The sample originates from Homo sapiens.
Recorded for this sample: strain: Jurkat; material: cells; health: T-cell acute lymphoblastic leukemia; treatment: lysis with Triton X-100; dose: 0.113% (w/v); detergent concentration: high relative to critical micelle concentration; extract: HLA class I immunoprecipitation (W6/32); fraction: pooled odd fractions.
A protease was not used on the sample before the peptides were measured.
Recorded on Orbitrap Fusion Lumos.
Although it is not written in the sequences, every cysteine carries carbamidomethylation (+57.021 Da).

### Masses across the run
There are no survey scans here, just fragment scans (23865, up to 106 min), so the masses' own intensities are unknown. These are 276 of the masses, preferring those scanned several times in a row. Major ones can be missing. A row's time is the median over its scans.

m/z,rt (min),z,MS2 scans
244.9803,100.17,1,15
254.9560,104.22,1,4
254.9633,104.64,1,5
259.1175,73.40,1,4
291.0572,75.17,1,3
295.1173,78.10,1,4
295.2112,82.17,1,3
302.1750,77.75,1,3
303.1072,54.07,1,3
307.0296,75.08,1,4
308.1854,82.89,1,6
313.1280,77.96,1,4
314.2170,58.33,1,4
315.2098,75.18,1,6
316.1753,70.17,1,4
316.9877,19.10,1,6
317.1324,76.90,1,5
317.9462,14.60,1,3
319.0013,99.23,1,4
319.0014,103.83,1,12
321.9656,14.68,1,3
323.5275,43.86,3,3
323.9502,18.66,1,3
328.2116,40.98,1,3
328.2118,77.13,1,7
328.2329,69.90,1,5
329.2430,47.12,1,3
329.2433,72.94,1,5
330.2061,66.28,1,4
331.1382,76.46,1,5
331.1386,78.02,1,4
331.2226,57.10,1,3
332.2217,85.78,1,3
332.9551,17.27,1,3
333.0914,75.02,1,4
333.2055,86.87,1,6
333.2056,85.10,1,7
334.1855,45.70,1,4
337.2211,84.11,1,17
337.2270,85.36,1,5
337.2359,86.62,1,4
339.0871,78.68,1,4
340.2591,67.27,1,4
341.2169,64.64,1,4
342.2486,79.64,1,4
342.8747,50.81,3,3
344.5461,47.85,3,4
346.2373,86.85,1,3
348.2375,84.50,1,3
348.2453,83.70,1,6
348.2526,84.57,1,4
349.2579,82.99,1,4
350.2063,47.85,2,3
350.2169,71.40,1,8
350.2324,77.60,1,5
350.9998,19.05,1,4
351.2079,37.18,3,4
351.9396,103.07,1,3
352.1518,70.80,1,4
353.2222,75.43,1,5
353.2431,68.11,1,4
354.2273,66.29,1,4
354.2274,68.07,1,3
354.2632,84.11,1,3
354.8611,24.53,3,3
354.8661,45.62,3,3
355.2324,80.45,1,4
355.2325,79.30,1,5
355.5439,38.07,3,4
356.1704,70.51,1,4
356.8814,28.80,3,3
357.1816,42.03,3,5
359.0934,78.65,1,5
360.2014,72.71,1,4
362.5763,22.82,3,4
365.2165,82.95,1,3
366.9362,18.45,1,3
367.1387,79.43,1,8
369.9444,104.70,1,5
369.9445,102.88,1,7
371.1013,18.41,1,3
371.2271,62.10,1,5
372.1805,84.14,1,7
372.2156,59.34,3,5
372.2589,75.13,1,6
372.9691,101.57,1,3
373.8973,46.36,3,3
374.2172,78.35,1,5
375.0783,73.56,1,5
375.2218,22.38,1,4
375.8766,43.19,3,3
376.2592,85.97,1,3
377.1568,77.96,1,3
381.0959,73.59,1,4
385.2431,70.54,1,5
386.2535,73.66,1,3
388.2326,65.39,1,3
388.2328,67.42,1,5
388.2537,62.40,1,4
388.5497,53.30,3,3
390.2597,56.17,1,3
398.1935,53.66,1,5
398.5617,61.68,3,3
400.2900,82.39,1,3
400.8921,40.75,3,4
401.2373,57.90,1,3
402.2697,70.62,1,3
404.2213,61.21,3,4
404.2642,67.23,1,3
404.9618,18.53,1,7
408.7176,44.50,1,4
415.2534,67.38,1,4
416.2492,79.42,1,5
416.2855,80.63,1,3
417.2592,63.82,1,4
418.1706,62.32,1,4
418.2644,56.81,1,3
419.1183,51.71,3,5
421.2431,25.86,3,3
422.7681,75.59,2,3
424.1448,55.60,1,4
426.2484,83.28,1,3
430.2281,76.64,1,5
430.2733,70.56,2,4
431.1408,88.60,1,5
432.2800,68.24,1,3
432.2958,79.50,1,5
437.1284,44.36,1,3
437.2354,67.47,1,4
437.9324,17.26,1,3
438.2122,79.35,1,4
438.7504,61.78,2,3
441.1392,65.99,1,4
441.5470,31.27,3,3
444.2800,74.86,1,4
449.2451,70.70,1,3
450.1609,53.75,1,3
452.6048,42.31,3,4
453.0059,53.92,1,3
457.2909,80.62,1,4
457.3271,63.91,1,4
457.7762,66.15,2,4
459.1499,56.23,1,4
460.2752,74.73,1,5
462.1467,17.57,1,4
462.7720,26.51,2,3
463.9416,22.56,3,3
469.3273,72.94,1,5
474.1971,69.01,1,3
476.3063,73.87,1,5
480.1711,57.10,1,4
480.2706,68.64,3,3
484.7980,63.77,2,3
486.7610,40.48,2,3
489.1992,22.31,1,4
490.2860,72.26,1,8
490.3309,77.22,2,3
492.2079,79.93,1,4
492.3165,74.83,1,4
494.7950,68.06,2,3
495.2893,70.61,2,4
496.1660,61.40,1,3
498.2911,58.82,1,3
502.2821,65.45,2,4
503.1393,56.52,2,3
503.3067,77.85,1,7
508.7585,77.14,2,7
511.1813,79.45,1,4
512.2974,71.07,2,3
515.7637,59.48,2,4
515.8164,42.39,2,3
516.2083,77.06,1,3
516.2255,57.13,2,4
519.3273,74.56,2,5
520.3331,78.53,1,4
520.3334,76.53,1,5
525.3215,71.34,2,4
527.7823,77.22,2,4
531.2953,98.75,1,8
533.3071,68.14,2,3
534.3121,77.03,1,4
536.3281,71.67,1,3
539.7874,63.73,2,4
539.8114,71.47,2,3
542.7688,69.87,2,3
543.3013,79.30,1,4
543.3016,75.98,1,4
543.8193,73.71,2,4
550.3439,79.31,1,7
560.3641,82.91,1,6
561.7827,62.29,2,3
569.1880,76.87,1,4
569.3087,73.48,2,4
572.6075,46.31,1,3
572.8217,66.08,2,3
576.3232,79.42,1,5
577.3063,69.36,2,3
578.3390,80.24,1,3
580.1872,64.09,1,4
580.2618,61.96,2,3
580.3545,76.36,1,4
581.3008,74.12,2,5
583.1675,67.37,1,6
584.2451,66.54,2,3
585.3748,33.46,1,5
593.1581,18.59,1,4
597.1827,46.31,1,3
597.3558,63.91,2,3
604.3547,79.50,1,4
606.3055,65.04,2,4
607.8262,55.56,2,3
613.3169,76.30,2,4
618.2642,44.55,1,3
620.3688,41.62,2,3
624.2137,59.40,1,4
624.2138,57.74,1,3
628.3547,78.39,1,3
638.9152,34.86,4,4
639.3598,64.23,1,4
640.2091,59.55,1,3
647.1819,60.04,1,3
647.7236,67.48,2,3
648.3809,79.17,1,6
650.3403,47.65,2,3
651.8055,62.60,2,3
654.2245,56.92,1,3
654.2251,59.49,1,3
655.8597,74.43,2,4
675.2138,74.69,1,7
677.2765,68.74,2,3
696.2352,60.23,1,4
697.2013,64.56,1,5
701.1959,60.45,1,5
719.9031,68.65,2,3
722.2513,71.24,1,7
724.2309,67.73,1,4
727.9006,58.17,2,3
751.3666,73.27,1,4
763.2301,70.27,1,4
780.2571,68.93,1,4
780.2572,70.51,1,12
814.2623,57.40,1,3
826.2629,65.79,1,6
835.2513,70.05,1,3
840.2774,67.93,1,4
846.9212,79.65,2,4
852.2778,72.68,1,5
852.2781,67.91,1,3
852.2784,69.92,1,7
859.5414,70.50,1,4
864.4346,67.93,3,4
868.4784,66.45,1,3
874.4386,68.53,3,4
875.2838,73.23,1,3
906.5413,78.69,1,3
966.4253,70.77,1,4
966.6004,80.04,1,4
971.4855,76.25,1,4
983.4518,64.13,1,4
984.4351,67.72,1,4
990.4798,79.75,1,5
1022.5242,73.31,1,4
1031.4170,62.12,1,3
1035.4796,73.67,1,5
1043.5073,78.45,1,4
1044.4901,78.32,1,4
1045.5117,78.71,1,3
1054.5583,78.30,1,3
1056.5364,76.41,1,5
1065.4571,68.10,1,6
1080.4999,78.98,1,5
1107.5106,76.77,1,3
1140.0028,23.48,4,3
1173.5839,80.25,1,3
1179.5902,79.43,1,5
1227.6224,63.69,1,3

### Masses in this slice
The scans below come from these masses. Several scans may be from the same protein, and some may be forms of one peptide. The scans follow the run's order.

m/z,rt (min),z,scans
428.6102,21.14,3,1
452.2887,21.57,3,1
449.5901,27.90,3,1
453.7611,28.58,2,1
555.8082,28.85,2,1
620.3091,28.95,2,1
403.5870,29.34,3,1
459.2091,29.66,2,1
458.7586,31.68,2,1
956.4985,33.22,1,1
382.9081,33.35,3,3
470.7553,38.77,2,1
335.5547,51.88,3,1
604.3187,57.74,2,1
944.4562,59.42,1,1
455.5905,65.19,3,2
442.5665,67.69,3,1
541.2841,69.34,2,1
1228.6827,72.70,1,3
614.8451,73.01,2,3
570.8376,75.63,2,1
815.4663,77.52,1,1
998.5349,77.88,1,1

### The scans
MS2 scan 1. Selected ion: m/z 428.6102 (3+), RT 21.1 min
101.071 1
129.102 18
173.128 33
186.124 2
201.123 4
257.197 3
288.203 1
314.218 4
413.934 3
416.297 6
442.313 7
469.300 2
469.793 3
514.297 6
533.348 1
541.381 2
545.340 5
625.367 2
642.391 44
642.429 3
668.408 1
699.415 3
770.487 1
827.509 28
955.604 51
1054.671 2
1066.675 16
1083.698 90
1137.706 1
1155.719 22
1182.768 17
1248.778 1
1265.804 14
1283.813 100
What it could be:
#1 TVKKGKPELRK 99%
From: Large ribosomal subunit protein uL14 (RPL23, P62829)
Peak annotations:
129.102	y(1)-H2O
173.128	a(2)
186.124	int. KG
201.123	b(2)
257.197	int. KK
314.218	int. KKG
416.297	y(3)
442.313	int. KKGK
469.300	y(8)-H2O++
469.793	y(8)-NH3++
533.348	y(9)-H2O++
545.340	y(4)
625.367	y(5)-NH3
642.391	y(5)
642.429	b(6)
770.487	y(6)
827.509	y(7)
955.604	y(8)
1066.675	y(9)-NH3
1083.698	y(9)
1137.706	b(10)
1182.768	y(10)
1283.813	p

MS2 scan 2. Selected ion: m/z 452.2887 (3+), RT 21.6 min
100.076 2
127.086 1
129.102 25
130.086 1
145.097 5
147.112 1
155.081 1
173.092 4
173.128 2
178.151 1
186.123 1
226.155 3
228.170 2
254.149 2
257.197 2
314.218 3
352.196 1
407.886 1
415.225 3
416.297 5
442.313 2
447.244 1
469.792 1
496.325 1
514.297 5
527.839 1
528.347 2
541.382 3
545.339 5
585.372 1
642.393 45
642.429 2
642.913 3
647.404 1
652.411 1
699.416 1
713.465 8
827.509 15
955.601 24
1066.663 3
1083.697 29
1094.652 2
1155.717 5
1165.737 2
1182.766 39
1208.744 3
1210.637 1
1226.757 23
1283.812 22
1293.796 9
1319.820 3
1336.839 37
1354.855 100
Against scan 1, this peptide measures about 71.04 Da heavier. Shared peaks include scan 1's y(3), y(4), y(5), y(7), y(8), y(9) and y(10). Shifted by that mass: that scan's b(6) to 713.465 (b(7) here), b(10) to 1208.744 (b(11) here).
What it could be:
#1 ATVKKGKPELRK 99%
From: Large ribosomal subunit protein uL14 (RPL23, P62829)
Peak annotations:
129.102	y(1)-H2O
130.086	y(1)-NH3
145.097	a(2)
147.112	y(1)
155.081	b(2)-H2O
173.092	b(2)
186.123	int. KG
226.155	int. KP
228.170	int. VK
254.149	b(3)-H2O
257.197	int. KK
314.218	int. KKG
416.297	y(3)
442.313	int. KKGK
469.792	y(8)-NH3++
528.347	b(5)
545.339	y(4)
585.372	b(6)
642.393	y(5)
713.465	b(7)
827.509	y(7)
955.601	y(8)
1066.663	y(9)-NH3
1083.697	y(9)
1165.737	y(10)-NH3
1182.766	y(10)
1208.744	b(11)
1283.812	y(11)
1354.855	p

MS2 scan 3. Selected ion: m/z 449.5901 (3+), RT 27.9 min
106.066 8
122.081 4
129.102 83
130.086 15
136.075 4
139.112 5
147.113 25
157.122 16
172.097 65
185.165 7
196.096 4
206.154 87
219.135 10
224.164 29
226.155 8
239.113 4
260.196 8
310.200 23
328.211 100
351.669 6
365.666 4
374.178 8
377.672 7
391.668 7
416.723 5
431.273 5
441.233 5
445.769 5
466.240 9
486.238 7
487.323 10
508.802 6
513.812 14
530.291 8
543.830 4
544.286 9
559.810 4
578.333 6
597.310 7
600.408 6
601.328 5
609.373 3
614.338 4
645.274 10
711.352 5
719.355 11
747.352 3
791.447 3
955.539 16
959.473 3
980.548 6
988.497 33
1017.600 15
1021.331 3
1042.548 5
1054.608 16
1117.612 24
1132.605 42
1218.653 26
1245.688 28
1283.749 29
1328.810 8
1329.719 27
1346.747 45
What it could be:
#1 KTHNEHLAGVLK 99%
From: Transcription initiation factor IIE subunit beta (GTF2E2, P29084)
Peak annotations:
129.102	y(1)-H2O
130.086	y(1)-NH3
147.113	y(1)
260.196	y(2)
365.666	b(6)-NH3++
374.178	b(6)++
466.240	b(8)++
486.238	b(9)-NH3++
487.323	y(5)
544.286	b(10)++
600.408	y(6)
601.328	y(11)-NH3++
719.355	a(6)
747.352	b(6)
980.548	y(9)
988.497	b(9)
1117.612	y(10)
1218.653	y(11)
1346.747	p

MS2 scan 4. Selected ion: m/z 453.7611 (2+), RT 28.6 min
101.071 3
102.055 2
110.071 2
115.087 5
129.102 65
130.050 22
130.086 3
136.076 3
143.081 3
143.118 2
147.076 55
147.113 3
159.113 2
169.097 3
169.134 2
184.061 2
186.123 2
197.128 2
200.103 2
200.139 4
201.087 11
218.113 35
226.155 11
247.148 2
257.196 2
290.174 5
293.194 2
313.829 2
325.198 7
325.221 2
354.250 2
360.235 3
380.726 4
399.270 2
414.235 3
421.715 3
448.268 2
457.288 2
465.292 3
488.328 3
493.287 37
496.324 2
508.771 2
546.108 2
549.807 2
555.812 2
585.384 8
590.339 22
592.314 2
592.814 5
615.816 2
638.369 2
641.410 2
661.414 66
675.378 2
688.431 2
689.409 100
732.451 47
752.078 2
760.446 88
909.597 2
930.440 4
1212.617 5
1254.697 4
What it could be:
#1 APRPAPVAQ 99%
From: Coiled-coil-helix-coiled-coil-helix domain-containing protein 2 (CHCHD2, Q9Y6H1) (or a close relative)
Peak annotations:
101.071	imm(Q)
130.050	y(1)-NH3
147.076	y(1)
169.097	b(2)
169.134	int. PV-CO
197.128	int. PV
200.103	y(2)-H2O
201.087	y(2)-NH3
218.113	y(2)
247.148	b(5)++
325.198	b(3)
380.726	b(8)++
414.235	y(4)
465.292	a(5)
493.287	b(5)
590.339	b(6)
661.414	a(7)
689.409	b(7)
732.451	a(8)
760.446	b(8)

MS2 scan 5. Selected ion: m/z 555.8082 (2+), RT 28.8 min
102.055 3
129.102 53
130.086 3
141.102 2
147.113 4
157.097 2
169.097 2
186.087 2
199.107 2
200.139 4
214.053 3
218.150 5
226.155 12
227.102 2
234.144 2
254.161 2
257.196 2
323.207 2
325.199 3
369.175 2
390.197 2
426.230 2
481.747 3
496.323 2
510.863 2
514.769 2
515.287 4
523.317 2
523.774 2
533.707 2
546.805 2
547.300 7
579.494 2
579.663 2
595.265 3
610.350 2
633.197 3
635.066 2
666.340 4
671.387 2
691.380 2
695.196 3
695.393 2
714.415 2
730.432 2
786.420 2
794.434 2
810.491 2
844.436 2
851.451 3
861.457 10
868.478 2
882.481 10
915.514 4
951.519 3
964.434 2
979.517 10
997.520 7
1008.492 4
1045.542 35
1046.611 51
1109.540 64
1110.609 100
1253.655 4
What it could be:
#1 RPAPPM(ox)KGQL 90%
From: Large ribosomal subunit protein mL52 (MRPL52, Q86TS9)
Peak annotations:
254.161	b(2)
325.199	b(3)
426.230	b(8)++
481.747	b(9)-NH3++
546.805	p-H2O++
547.300	p-NH3++
666.340	b(6)
730.432	b(7)-CH4SO
786.420	y(7)
794.434	b(7)
851.451	b(8)
915.514	b(9)-CH4SO
951.519	a(9)
979.517	b(9)
1110.609	p

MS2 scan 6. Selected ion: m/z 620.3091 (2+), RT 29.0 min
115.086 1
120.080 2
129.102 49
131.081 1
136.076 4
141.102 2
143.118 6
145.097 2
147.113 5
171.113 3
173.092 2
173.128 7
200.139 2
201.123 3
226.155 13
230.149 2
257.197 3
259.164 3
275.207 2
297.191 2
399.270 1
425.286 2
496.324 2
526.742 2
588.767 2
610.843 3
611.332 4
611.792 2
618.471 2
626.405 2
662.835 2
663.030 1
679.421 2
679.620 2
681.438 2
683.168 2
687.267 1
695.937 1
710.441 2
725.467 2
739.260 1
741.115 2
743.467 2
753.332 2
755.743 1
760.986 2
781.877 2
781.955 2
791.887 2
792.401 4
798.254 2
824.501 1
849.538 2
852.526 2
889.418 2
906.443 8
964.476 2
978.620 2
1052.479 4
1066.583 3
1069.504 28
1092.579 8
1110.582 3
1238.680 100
What it could be: not identified

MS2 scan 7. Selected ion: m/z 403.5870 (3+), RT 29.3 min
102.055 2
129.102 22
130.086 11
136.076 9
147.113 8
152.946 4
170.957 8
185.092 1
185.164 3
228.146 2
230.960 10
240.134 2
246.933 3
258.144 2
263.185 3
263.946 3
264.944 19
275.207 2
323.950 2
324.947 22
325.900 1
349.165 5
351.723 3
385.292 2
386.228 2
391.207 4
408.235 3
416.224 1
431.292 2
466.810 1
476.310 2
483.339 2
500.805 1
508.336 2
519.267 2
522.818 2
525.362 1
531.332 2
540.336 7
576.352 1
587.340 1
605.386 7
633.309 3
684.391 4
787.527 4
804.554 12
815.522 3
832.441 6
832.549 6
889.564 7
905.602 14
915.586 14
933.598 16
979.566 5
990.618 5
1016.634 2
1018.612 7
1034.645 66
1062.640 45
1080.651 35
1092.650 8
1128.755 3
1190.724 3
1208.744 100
What it could be:
#1 VIRRPPLTEK 99%
From: TRAF3-interacting protein 1 (TRAF3IP1, Q8TDR0)
Peak annotations:
102.055	imm(E)
129.102	y(1)-H2O
130.086	y(1)-NH3
147.113	y(1)
185.164	a(2)
258.144	y(2)-H2O
263.185	b(4)++
351.723	b(6)-NH3++
508.336	b(4)-NH3
522.818	b(9)-H2O++
525.362	b(4)
587.340	y(5)
605.386	b(5)-NH3
684.391	y(6)
804.554	a(7)
815.522	b(7)-NH3
832.549	b(7)
905.602	a(8)
915.586	b(8)-H2O
933.598	b(8)
979.566	y(8)-NH3
1034.645	a(9)
1062.640	b(9)
1092.650	y(9)-NH3
1208.744	p

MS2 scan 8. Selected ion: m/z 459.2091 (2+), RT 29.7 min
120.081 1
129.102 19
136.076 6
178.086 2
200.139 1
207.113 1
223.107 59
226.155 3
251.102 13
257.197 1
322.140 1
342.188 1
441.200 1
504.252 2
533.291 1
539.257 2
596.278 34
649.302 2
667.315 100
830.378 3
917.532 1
What it could be:
#1 SYAGGRGSY 99%
From: Heterogeneous nuclear ribonucleoprotein K (HNRNPK, P61978)
Peak annotations:
136.076	imm(Y)
223.107	a(2)
251.102	b(2)
322.140	b(3)
342.188	int. AGGR
539.257	y(5)
596.278	y(6)
649.302	b(7)
667.315	y(7)
830.378	y(8)

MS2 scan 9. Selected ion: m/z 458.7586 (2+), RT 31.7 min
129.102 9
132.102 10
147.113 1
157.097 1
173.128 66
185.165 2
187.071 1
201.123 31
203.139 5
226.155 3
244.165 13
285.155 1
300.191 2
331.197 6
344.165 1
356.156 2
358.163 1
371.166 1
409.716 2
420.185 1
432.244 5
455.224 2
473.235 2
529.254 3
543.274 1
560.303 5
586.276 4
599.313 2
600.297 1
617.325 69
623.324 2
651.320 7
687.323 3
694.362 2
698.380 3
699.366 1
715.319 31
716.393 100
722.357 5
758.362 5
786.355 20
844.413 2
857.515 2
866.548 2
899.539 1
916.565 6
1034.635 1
What it could be:
#1 SLVGQTSPK 99%
From: Nucleolar protein 58 (NOP58, Q9Y2X3)
Peak annotations:
129.102	y(1)-H2O
147.113	y(1)
157.097	int. VG
173.128	a(2)
201.123	b(2)
226.155	y(2)-H2O
244.165	y(2)
285.155	int. VGQ
300.191	b(3)
331.197	y(3)
432.244	y(4)
543.274	y(5)-NH3
560.303	y(5)
599.313	y(6)-H2O
600.297	y(6)-NH3
617.325	y(6)
698.380	y(7)-H2O
699.366	y(7)-NH3
716.393	y(7)

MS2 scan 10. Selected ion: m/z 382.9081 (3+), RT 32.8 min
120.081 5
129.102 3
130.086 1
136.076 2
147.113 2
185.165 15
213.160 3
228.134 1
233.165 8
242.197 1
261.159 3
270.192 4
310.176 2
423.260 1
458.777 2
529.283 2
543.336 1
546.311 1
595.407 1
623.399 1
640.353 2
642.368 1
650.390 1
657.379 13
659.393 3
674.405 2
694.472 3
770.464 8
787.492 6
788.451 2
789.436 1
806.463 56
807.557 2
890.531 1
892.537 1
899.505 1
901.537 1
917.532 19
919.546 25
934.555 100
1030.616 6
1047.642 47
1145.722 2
What it could be:
#1 VIFINTRRK 50%
#2 VIFLNTRRK 50%
Leucine and isoleucine cannot be told apart here.
From: Eukaryotic initiation factor 4A-I (EIF4A1, P60842) (or a close relative)
Peak annotations under the best match:
120.081	imm(F)
129.102	y(1)-H2O
130.086	y(1)-NH3
147.113	y(1)
185.165	a(2)
213.160	b(2)
228.134	int. IN
233.165	int. IF-CO
261.159	int. IF
458.777	y(7)-H2O++
543.336	y(4)-NH3
657.379	y(5)-NH3
674.405	y(5)
770.464	y(6)-NH3
787.492	y(6)
917.532	y(7)-NH3
934.555	y(7)
1030.616	y(8)-NH3
1047.642	y(8)

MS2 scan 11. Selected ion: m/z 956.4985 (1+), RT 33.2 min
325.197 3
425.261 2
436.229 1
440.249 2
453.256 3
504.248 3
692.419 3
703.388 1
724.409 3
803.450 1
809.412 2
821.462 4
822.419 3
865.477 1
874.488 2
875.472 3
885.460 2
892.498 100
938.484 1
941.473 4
What it could be:
#1 APRQPGLM(ox)A 90%
From: Coiled-coil-helix-coiled-coil-helix domain-containing protein 2 (CHCHD2, Q9Y6H1) (or a close relative)
Peak annotations:
325.197	b(3)
425.261	a(4)
436.229	b(4)-NH3
440.249	y(5)-CH4SO
453.256	b(4)
504.248	y(5)
703.388	b(7)-NH3
724.409	y(7)-CH4SO
803.450	b(8)-CH4SO
821.462	y(8)-CH4SO
885.460	y(8)
892.498	p-CH4SO
938.484	p-H2O

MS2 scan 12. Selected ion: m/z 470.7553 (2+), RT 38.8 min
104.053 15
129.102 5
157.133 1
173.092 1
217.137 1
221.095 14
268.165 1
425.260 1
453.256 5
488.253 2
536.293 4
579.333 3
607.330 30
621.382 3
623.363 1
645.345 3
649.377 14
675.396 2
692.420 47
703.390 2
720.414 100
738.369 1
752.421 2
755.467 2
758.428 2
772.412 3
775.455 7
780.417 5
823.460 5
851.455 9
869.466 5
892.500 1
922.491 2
Against scan 11, the neutral mass is about 16.00 Da lighter. Recurring here: scan 11's b(4). Shifted by that mass: that scan's y(5) to 488.253, y(8) to 869.466.
What it could be:
#1 APRQPGLMA 99%
From: Coiled-coil-helix-coiled-coil-helix domain-containing protein 2 (CHCHD2, Q9Y6H1) (or a close relative)
Peak annotations:
104.053	imm(M)
221.095	y(2)
268.165	int. PGL
425.260	a(4)
453.256	b(4)
488.253	y(5)
536.293	int. PRQPG
579.333	a(6)
607.330	b(6)
649.377	int. PRQPGL
692.420	a(7)
703.390	b(7)-NH3
720.414	b(7)
772.412	y(7)
823.460	a(8)
851.455	b(8)
869.466	y(8)

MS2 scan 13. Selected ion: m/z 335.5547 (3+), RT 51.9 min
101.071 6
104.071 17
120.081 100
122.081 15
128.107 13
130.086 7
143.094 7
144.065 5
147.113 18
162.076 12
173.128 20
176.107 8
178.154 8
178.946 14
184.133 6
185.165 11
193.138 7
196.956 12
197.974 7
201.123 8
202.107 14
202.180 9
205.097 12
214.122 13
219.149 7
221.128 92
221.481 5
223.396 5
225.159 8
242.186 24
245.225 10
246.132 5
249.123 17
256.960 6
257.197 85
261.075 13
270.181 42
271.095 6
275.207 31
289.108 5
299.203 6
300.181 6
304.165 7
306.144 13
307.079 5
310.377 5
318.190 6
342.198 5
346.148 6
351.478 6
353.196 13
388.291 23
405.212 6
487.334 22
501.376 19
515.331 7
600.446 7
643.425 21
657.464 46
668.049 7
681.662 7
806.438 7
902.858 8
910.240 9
What it could be:
#1 VTFGVILKK 99%
From: Protein MCM10 homolog (MCM10, Q7L590)
Peak annotations:
120.081	imm(F)
130.086	y(1)-NH3
147.113	y(1)
173.128	a(2)
201.123	b(2)
257.197	y(2)-H2O
270.181	int. GVI
275.207	y(2)
304.165	int. FGV
306.144	int. TFG
388.291	y(3)
405.212	b(4)
501.376	y(4)
600.446	y(5)
657.464	y(6)

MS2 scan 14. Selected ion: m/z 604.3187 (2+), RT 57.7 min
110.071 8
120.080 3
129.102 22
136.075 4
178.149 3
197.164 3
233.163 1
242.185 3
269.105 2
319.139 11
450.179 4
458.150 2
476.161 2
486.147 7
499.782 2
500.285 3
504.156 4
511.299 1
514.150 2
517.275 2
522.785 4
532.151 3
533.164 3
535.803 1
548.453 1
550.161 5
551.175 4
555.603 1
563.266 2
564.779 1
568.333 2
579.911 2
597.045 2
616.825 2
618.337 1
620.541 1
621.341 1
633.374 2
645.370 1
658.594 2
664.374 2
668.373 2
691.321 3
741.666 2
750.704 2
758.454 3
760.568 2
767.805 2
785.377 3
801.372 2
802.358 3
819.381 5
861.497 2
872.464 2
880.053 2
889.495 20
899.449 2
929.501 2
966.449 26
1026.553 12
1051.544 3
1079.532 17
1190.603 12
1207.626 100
What it could be:
#1 KLFQQIMHY 99%
From: Vacuolar protein sorting-associated protein 11 homolog (VPS11, Q9H270)
Peak annotations:
110.071	imm(H)
120.080	imm(F)
136.075	imm(Y)
242.185	b(2)
319.139	y(2)
450.179	y(3)
500.285	b(4)-NH3
517.275	int. LFQQ
563.266	y(4)
645.370	b(5)
691.321	y(5)
758.454	b(6)
802.358	y(6)-NH3
819.381	y(6)
861.497	a(7)
872.464	b(7)-NH3
889.495	b(7)
966.449	y(7)
1026.553	b(8)
1079.532	y(8)
1207.626	p

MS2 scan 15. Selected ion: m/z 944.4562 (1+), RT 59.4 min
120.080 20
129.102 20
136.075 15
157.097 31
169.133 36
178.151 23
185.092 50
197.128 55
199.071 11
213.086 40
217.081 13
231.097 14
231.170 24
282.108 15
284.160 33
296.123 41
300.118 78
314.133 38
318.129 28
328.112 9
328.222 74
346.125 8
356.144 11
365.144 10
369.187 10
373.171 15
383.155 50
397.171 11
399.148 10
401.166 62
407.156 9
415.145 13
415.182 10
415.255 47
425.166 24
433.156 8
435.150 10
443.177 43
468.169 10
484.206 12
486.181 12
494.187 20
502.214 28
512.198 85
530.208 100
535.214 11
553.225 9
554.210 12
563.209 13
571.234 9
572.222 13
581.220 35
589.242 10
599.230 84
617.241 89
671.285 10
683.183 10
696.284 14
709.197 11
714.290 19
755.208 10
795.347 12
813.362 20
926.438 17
What it could be:
#1 SPDTESPVL 99%
From: Pericentriolar material 1 protein (PCM1, Q15154)
Peak annotations:
157.097	a(2)
169.133	int. PV-CO
185.092	b(2)
197.128	int. PV
199.071	int. DT-H2O
213.086	int. PD
217.081	int. DT
231.097	int. TE
231.170	y(2)
284.160	int. SPV
296.123	int. PDT-H2O
300.118	b(3)
314.133	int. PDT
318.129	int. TES
328.112	int. DTE-H2O
328.222	y(3)
346.125	int. DTE
373.171	a(4)
383.155	b(4)-H2O
401.166	b(4)
415.182	int. TESP
415.255	y(4)
433.156	int. DTES
443.177	int. PDTE
502.214	a(5)
512.198	b(5)-H2O
530.208	b(5)
589.242	a(6)
599.230	b(6)-H2O
617.241	b(6)
696.284	b(7)-H2O
714.290	b(7)
795.347	b(8)-H2O
813.362	b(8)
926.438	p-H2O

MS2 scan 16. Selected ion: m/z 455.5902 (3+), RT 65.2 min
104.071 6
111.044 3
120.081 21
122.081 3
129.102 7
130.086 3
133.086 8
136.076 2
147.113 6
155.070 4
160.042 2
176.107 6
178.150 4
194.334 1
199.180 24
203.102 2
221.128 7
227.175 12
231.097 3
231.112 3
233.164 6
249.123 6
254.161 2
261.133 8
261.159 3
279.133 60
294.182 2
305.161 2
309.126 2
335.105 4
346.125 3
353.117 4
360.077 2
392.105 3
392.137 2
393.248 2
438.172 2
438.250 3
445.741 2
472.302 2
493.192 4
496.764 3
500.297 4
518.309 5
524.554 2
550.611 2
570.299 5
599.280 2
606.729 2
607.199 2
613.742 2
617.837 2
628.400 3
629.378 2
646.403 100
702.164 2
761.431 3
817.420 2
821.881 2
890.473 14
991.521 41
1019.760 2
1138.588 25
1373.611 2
What it could be:
#1 ILFTEDPRVFK 99%
From: Intermembrane lipid transfer protein VPS13A (VPS13A, Q96RL7)
Peak annotations:
120.081	imm(F)
129.102	y(1)-H2O
130.086	y(1)-NH3
147.113	y(1)
199.180	a(2)
203.102	int. TE-CO
221.128	int. FT-CO
227.175	b(2)
231.097	int. TE
231.112	int. FT-H2O
233.164	int. LF-CO
249.123	int. FT
254.161	int. PR
261.159	int. LF
294.182	y(2)
346.125	int. TED
393.248	y(3)
445.741	y(7)++
493.192	int. FTED
500.297	int. PRVF
629.378	y(5)-NH3
646.403	y(5)
761.431	y(6)
890.473	y(7)
991.521	y(8)
1138.588	y(9)

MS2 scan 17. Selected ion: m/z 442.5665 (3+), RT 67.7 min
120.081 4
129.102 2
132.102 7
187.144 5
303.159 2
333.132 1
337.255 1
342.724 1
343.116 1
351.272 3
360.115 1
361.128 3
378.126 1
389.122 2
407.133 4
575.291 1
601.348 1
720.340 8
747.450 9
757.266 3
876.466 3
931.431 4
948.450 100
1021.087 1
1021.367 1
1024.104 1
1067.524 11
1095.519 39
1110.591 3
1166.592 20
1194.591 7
What it could be:
#1 RYREDLDFVL 98%
From: Multidrug resistance-associated protein 1 (ABCC1, P33527)
Peak annotations:
120.081	imm(F)
132.102	y(1)
303.159	b(4)++
720.340	b(5)
931.431	b(7)-NH3
948.450	b(7)
1067.524	a(8)
1095.519	b(8)
1166.592	a(9)
1194.591	b(9)

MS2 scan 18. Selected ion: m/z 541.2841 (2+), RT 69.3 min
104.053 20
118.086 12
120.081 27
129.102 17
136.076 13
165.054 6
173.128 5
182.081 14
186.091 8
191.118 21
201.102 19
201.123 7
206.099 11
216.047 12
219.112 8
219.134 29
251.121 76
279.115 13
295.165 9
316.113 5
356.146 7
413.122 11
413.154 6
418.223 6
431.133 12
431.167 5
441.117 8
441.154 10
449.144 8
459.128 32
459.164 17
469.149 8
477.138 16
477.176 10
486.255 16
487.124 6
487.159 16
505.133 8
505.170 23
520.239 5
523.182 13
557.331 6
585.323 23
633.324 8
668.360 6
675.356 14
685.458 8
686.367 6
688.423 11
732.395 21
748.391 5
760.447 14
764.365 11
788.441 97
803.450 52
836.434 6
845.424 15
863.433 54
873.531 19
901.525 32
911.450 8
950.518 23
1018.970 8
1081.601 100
What it could be:
#1 MFDEKLVTV 99%
From: Serine/threonine-protein phosphatase 6 catalytic subunit (PPP6C, O00743)
Peak annotations:
104.053	imm(M)
118.086	y(1)
120.081	imm(F)
201.123	y(2)-H2O
219.134	y(2)
251.121	a(2)
279.115	b(2)
486.255	int. DEKL
505.170	b(4)-H2O
520.239	int. FDEK
523.182	b(4)
688.423	y(6)
764.365	b(6)
803.450	y(7)
845.424	b(7)-H2O
863.433	b(7)
950.518	y(8)

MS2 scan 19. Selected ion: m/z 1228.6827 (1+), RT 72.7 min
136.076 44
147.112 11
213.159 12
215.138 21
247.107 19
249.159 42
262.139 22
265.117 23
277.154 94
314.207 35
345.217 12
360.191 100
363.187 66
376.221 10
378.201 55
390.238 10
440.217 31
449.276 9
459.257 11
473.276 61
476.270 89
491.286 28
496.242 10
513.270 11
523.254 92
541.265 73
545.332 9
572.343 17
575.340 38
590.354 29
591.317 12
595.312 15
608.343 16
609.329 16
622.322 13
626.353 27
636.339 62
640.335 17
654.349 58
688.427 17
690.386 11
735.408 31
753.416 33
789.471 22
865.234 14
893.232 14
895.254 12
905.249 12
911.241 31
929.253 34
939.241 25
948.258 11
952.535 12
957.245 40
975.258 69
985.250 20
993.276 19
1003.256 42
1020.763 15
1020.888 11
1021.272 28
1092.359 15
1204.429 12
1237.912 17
What it could be:
#1 YLYTLVITDK 99%
From: Large ribosomal subunit protein eL38 (RPL38, P63173)
Peak annotations:
136.076	imm(Y)
147.112	y(1)
249.159	a(2)
262.139	y(2)
277.154	b(2)
314.207	int. TLV
360.191	int. LYT-H2O
363.187	y(3)
378.201	int. LYT
440.217	b(3)
476.270	y(4)
491.286	int. LYTL
513.270	a(4)
541.265	b(4)
575.340	y(5)
626.353	a(5)
636.339	b(5)-H2O
654.349	b(5)
688.427	y(6)
735.408	b(6)-H2O
753.416	b(6)
789.471	y(7)
952.535	y(8)

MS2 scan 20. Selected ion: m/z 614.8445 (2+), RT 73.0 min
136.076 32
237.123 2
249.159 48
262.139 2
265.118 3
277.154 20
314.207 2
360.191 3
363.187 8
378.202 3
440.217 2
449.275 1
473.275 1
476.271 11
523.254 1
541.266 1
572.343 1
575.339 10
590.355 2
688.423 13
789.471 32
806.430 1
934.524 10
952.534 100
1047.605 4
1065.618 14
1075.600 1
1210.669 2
The same neutral mass as scan 19, at another charge and at about the same time. Shared peaks include scan 19's b(4), y(2), y(3), y(4), y(5), y(6), y(7) and y(8).
What it could be:
#1 YLYTLVITDK 99%
From: Large ribosomal subunit protein eL38 (RPL38, P63173)
Peak annotations:
136.076	imm(Y)
237.123	int. YT-CO
249.159	a(2)
262.139	y(2)
265.118	int. YT
277.154	b(2)
314.207	int. TLV
360.191	int. LYT-H2O
363.187	y(3)
378.202	int. LYT
440.217	b(3)
476.271	y(4)
523.254	b(4)-H2O
541.266	b(4)
575.339	y(5)
688.423	y(6)
789.471	y(7)
934.524	y(8)-H2O
952.534	y(8)
1047.605	y(9)-H2O
1065.618	y(9)

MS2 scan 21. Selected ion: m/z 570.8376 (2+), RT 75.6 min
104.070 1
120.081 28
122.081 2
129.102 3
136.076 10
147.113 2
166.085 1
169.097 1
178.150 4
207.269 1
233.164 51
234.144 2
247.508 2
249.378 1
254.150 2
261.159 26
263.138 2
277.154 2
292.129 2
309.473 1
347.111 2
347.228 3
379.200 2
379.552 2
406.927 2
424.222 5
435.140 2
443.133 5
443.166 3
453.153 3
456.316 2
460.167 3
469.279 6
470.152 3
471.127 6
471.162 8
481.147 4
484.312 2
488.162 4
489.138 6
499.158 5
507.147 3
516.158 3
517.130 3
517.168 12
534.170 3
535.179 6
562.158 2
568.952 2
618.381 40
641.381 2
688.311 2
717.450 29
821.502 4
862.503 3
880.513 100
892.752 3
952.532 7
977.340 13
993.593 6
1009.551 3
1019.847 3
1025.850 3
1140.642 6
What it could be:
#1 FLYVGTLISK 99%
From: Essential MCU regulator, mitochondrial (SMDT1, Q9H4I9)
Peak annotations:
120.081	imm(F)
129.102	y(1)-H2O
136.076	imm(Y)
147.113	y(1)
233.164	a(2)
234.144	y(2)
261.159	b(2)
263.138	int. YV
277.154	int. LY
347.228	y(3)
424.222	b(3)
618.381	y(6)
717.450	y(7)
862.503	y(8)-H2O
880.513	y(8)
993.593	y(9)

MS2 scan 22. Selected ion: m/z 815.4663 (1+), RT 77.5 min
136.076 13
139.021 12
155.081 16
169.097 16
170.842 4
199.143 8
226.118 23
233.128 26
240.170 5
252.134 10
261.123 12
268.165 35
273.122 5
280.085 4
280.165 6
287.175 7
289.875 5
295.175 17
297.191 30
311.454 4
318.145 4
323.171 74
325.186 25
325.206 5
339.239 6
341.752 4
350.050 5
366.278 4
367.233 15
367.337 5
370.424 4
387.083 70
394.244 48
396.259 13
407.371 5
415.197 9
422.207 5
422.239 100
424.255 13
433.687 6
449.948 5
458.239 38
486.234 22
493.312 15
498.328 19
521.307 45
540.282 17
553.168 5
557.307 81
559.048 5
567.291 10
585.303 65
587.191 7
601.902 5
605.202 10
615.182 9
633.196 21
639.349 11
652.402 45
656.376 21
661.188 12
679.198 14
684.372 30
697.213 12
What it could be:
#1 YPGPAVVL 99%
From: RNA polymerase II-associated protein 1 (RPAP1, Q9BWH6)
Peak annotations:
136.076	imm(Y)
226.118	int. GPA
233.128	a(2)
252.134	int. PGP
261.123	b(2)
268.165	int. PAV
318.145	b(3)
323.171	int. PGPA
325.186	int. GPAV
367.233	int. PAVV
415.197	b(4)
422.239	int. PGPAV
458.239	a(5)
486.234	b(5)
498.328	y(5)
521.307	int. PGPAVV
557.307	a(6)
567.291	b(6)-H2O
585.303	b(6)
652.402	y(7)
656.376	a(7)
684.372	b(7)

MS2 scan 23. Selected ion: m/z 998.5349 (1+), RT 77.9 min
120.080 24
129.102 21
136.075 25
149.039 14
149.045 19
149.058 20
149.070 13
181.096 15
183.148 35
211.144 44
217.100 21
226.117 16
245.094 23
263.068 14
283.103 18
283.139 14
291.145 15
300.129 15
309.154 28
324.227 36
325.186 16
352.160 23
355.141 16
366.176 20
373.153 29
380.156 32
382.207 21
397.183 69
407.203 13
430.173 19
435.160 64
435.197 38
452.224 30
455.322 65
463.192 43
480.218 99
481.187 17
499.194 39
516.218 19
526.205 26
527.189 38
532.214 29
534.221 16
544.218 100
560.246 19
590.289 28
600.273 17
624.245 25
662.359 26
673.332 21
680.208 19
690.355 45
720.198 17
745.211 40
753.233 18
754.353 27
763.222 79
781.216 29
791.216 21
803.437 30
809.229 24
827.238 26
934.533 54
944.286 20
What it could be:
#1 M(ox)PQGNPLLL 99%
From: Sorting nexin-8 (SNX8, Q9Y5X2)
Peak annotations:
181.096	b(2)-CH4SO
217.100	a(2)
245.094	b(2)
309.154	b(3)-CH4SO
366.176	b(4)-CH4SO
373.153	b(3)
430.173	b(4)
455.322	y(4)
480.218	b(5)-CH4SO
526.205	b(5)-H2O
527.189	b(5)-NH3
544.218	b(5)
624.245	b(6)-NH3
690.355	b(7)-CH4SO
754.353	b(7)
803.437	b(8)-CH4SO
934.533	p-CH4SO

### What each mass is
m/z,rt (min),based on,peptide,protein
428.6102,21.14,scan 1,TVKKGKPELRK,RPL23
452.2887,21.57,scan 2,ATVKKGKPELRK,RPL23
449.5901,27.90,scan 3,KTHNEHLAGVLK,GTF2E2
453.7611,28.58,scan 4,APRPAPVAQ,CHCHD2 (or a close relative)
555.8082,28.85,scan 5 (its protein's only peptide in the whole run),RPAPPM(ox)KGQL,MRPL52 (rests on one peptide)
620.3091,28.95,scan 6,no label,-
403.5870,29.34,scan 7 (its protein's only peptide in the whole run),VIRRPPLTEK,TRAF3IP1 (rests on one peptide)
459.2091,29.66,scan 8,SYAGGRGSY,HNRNPK
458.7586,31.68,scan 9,SLVGQTSPK,NOP58
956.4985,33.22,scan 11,APRQPGLM(ox)A,CHCHD2 (or a close relative)
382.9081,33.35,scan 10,VIFINTRRK (I or L uncertain),EIF4A1 (or a close relative)
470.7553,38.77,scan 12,APRQPGLMA,CHCHD2 (or a close relative)
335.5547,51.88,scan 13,VTFGVILKK,MCM10
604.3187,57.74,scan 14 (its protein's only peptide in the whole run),KLFQQIMHY,VPS11 (rests on one peptide)
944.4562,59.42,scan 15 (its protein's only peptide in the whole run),SPDTESPVL,PCM1 (rests on one peptide)
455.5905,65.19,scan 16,ILFTEDPRVFK,VPS13A
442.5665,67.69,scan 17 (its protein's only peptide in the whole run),RYREDLDFVL,ABCC1 (rests on one peptide)
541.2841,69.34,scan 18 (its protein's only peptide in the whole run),MFDEKLVTV,PPP6C (rests on one peptide)
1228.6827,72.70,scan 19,YLYTLVITDK,RPL38
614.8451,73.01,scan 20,YLYTLVITDK,RPL38
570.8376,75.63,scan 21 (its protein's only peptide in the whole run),FLYVGTLISK,SMDT1 (rests on one peptide)
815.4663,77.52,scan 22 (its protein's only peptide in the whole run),YPGPAVVL,RPAP1 (rests on one peptide)
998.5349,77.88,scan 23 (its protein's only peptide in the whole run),M(ox)PQGNPLLL,SNX8 (rests on one peptide)

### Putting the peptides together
- Scans 1 and 2: 2 peptides of Large ribosomal subunit protein uL14 (RPL23, P62829). These scans cover residues 63-74 of its 140 residues.
- Scans 4, 11 and 12: 2 peptides of Coiled-coil-helix-coiled-coil-helix domain-containing protein 2 (CHCHD2, Q9Y6H1). These scans cover residues 25-33 and 49-57 of its 151 residues. Each could also come from a close relative.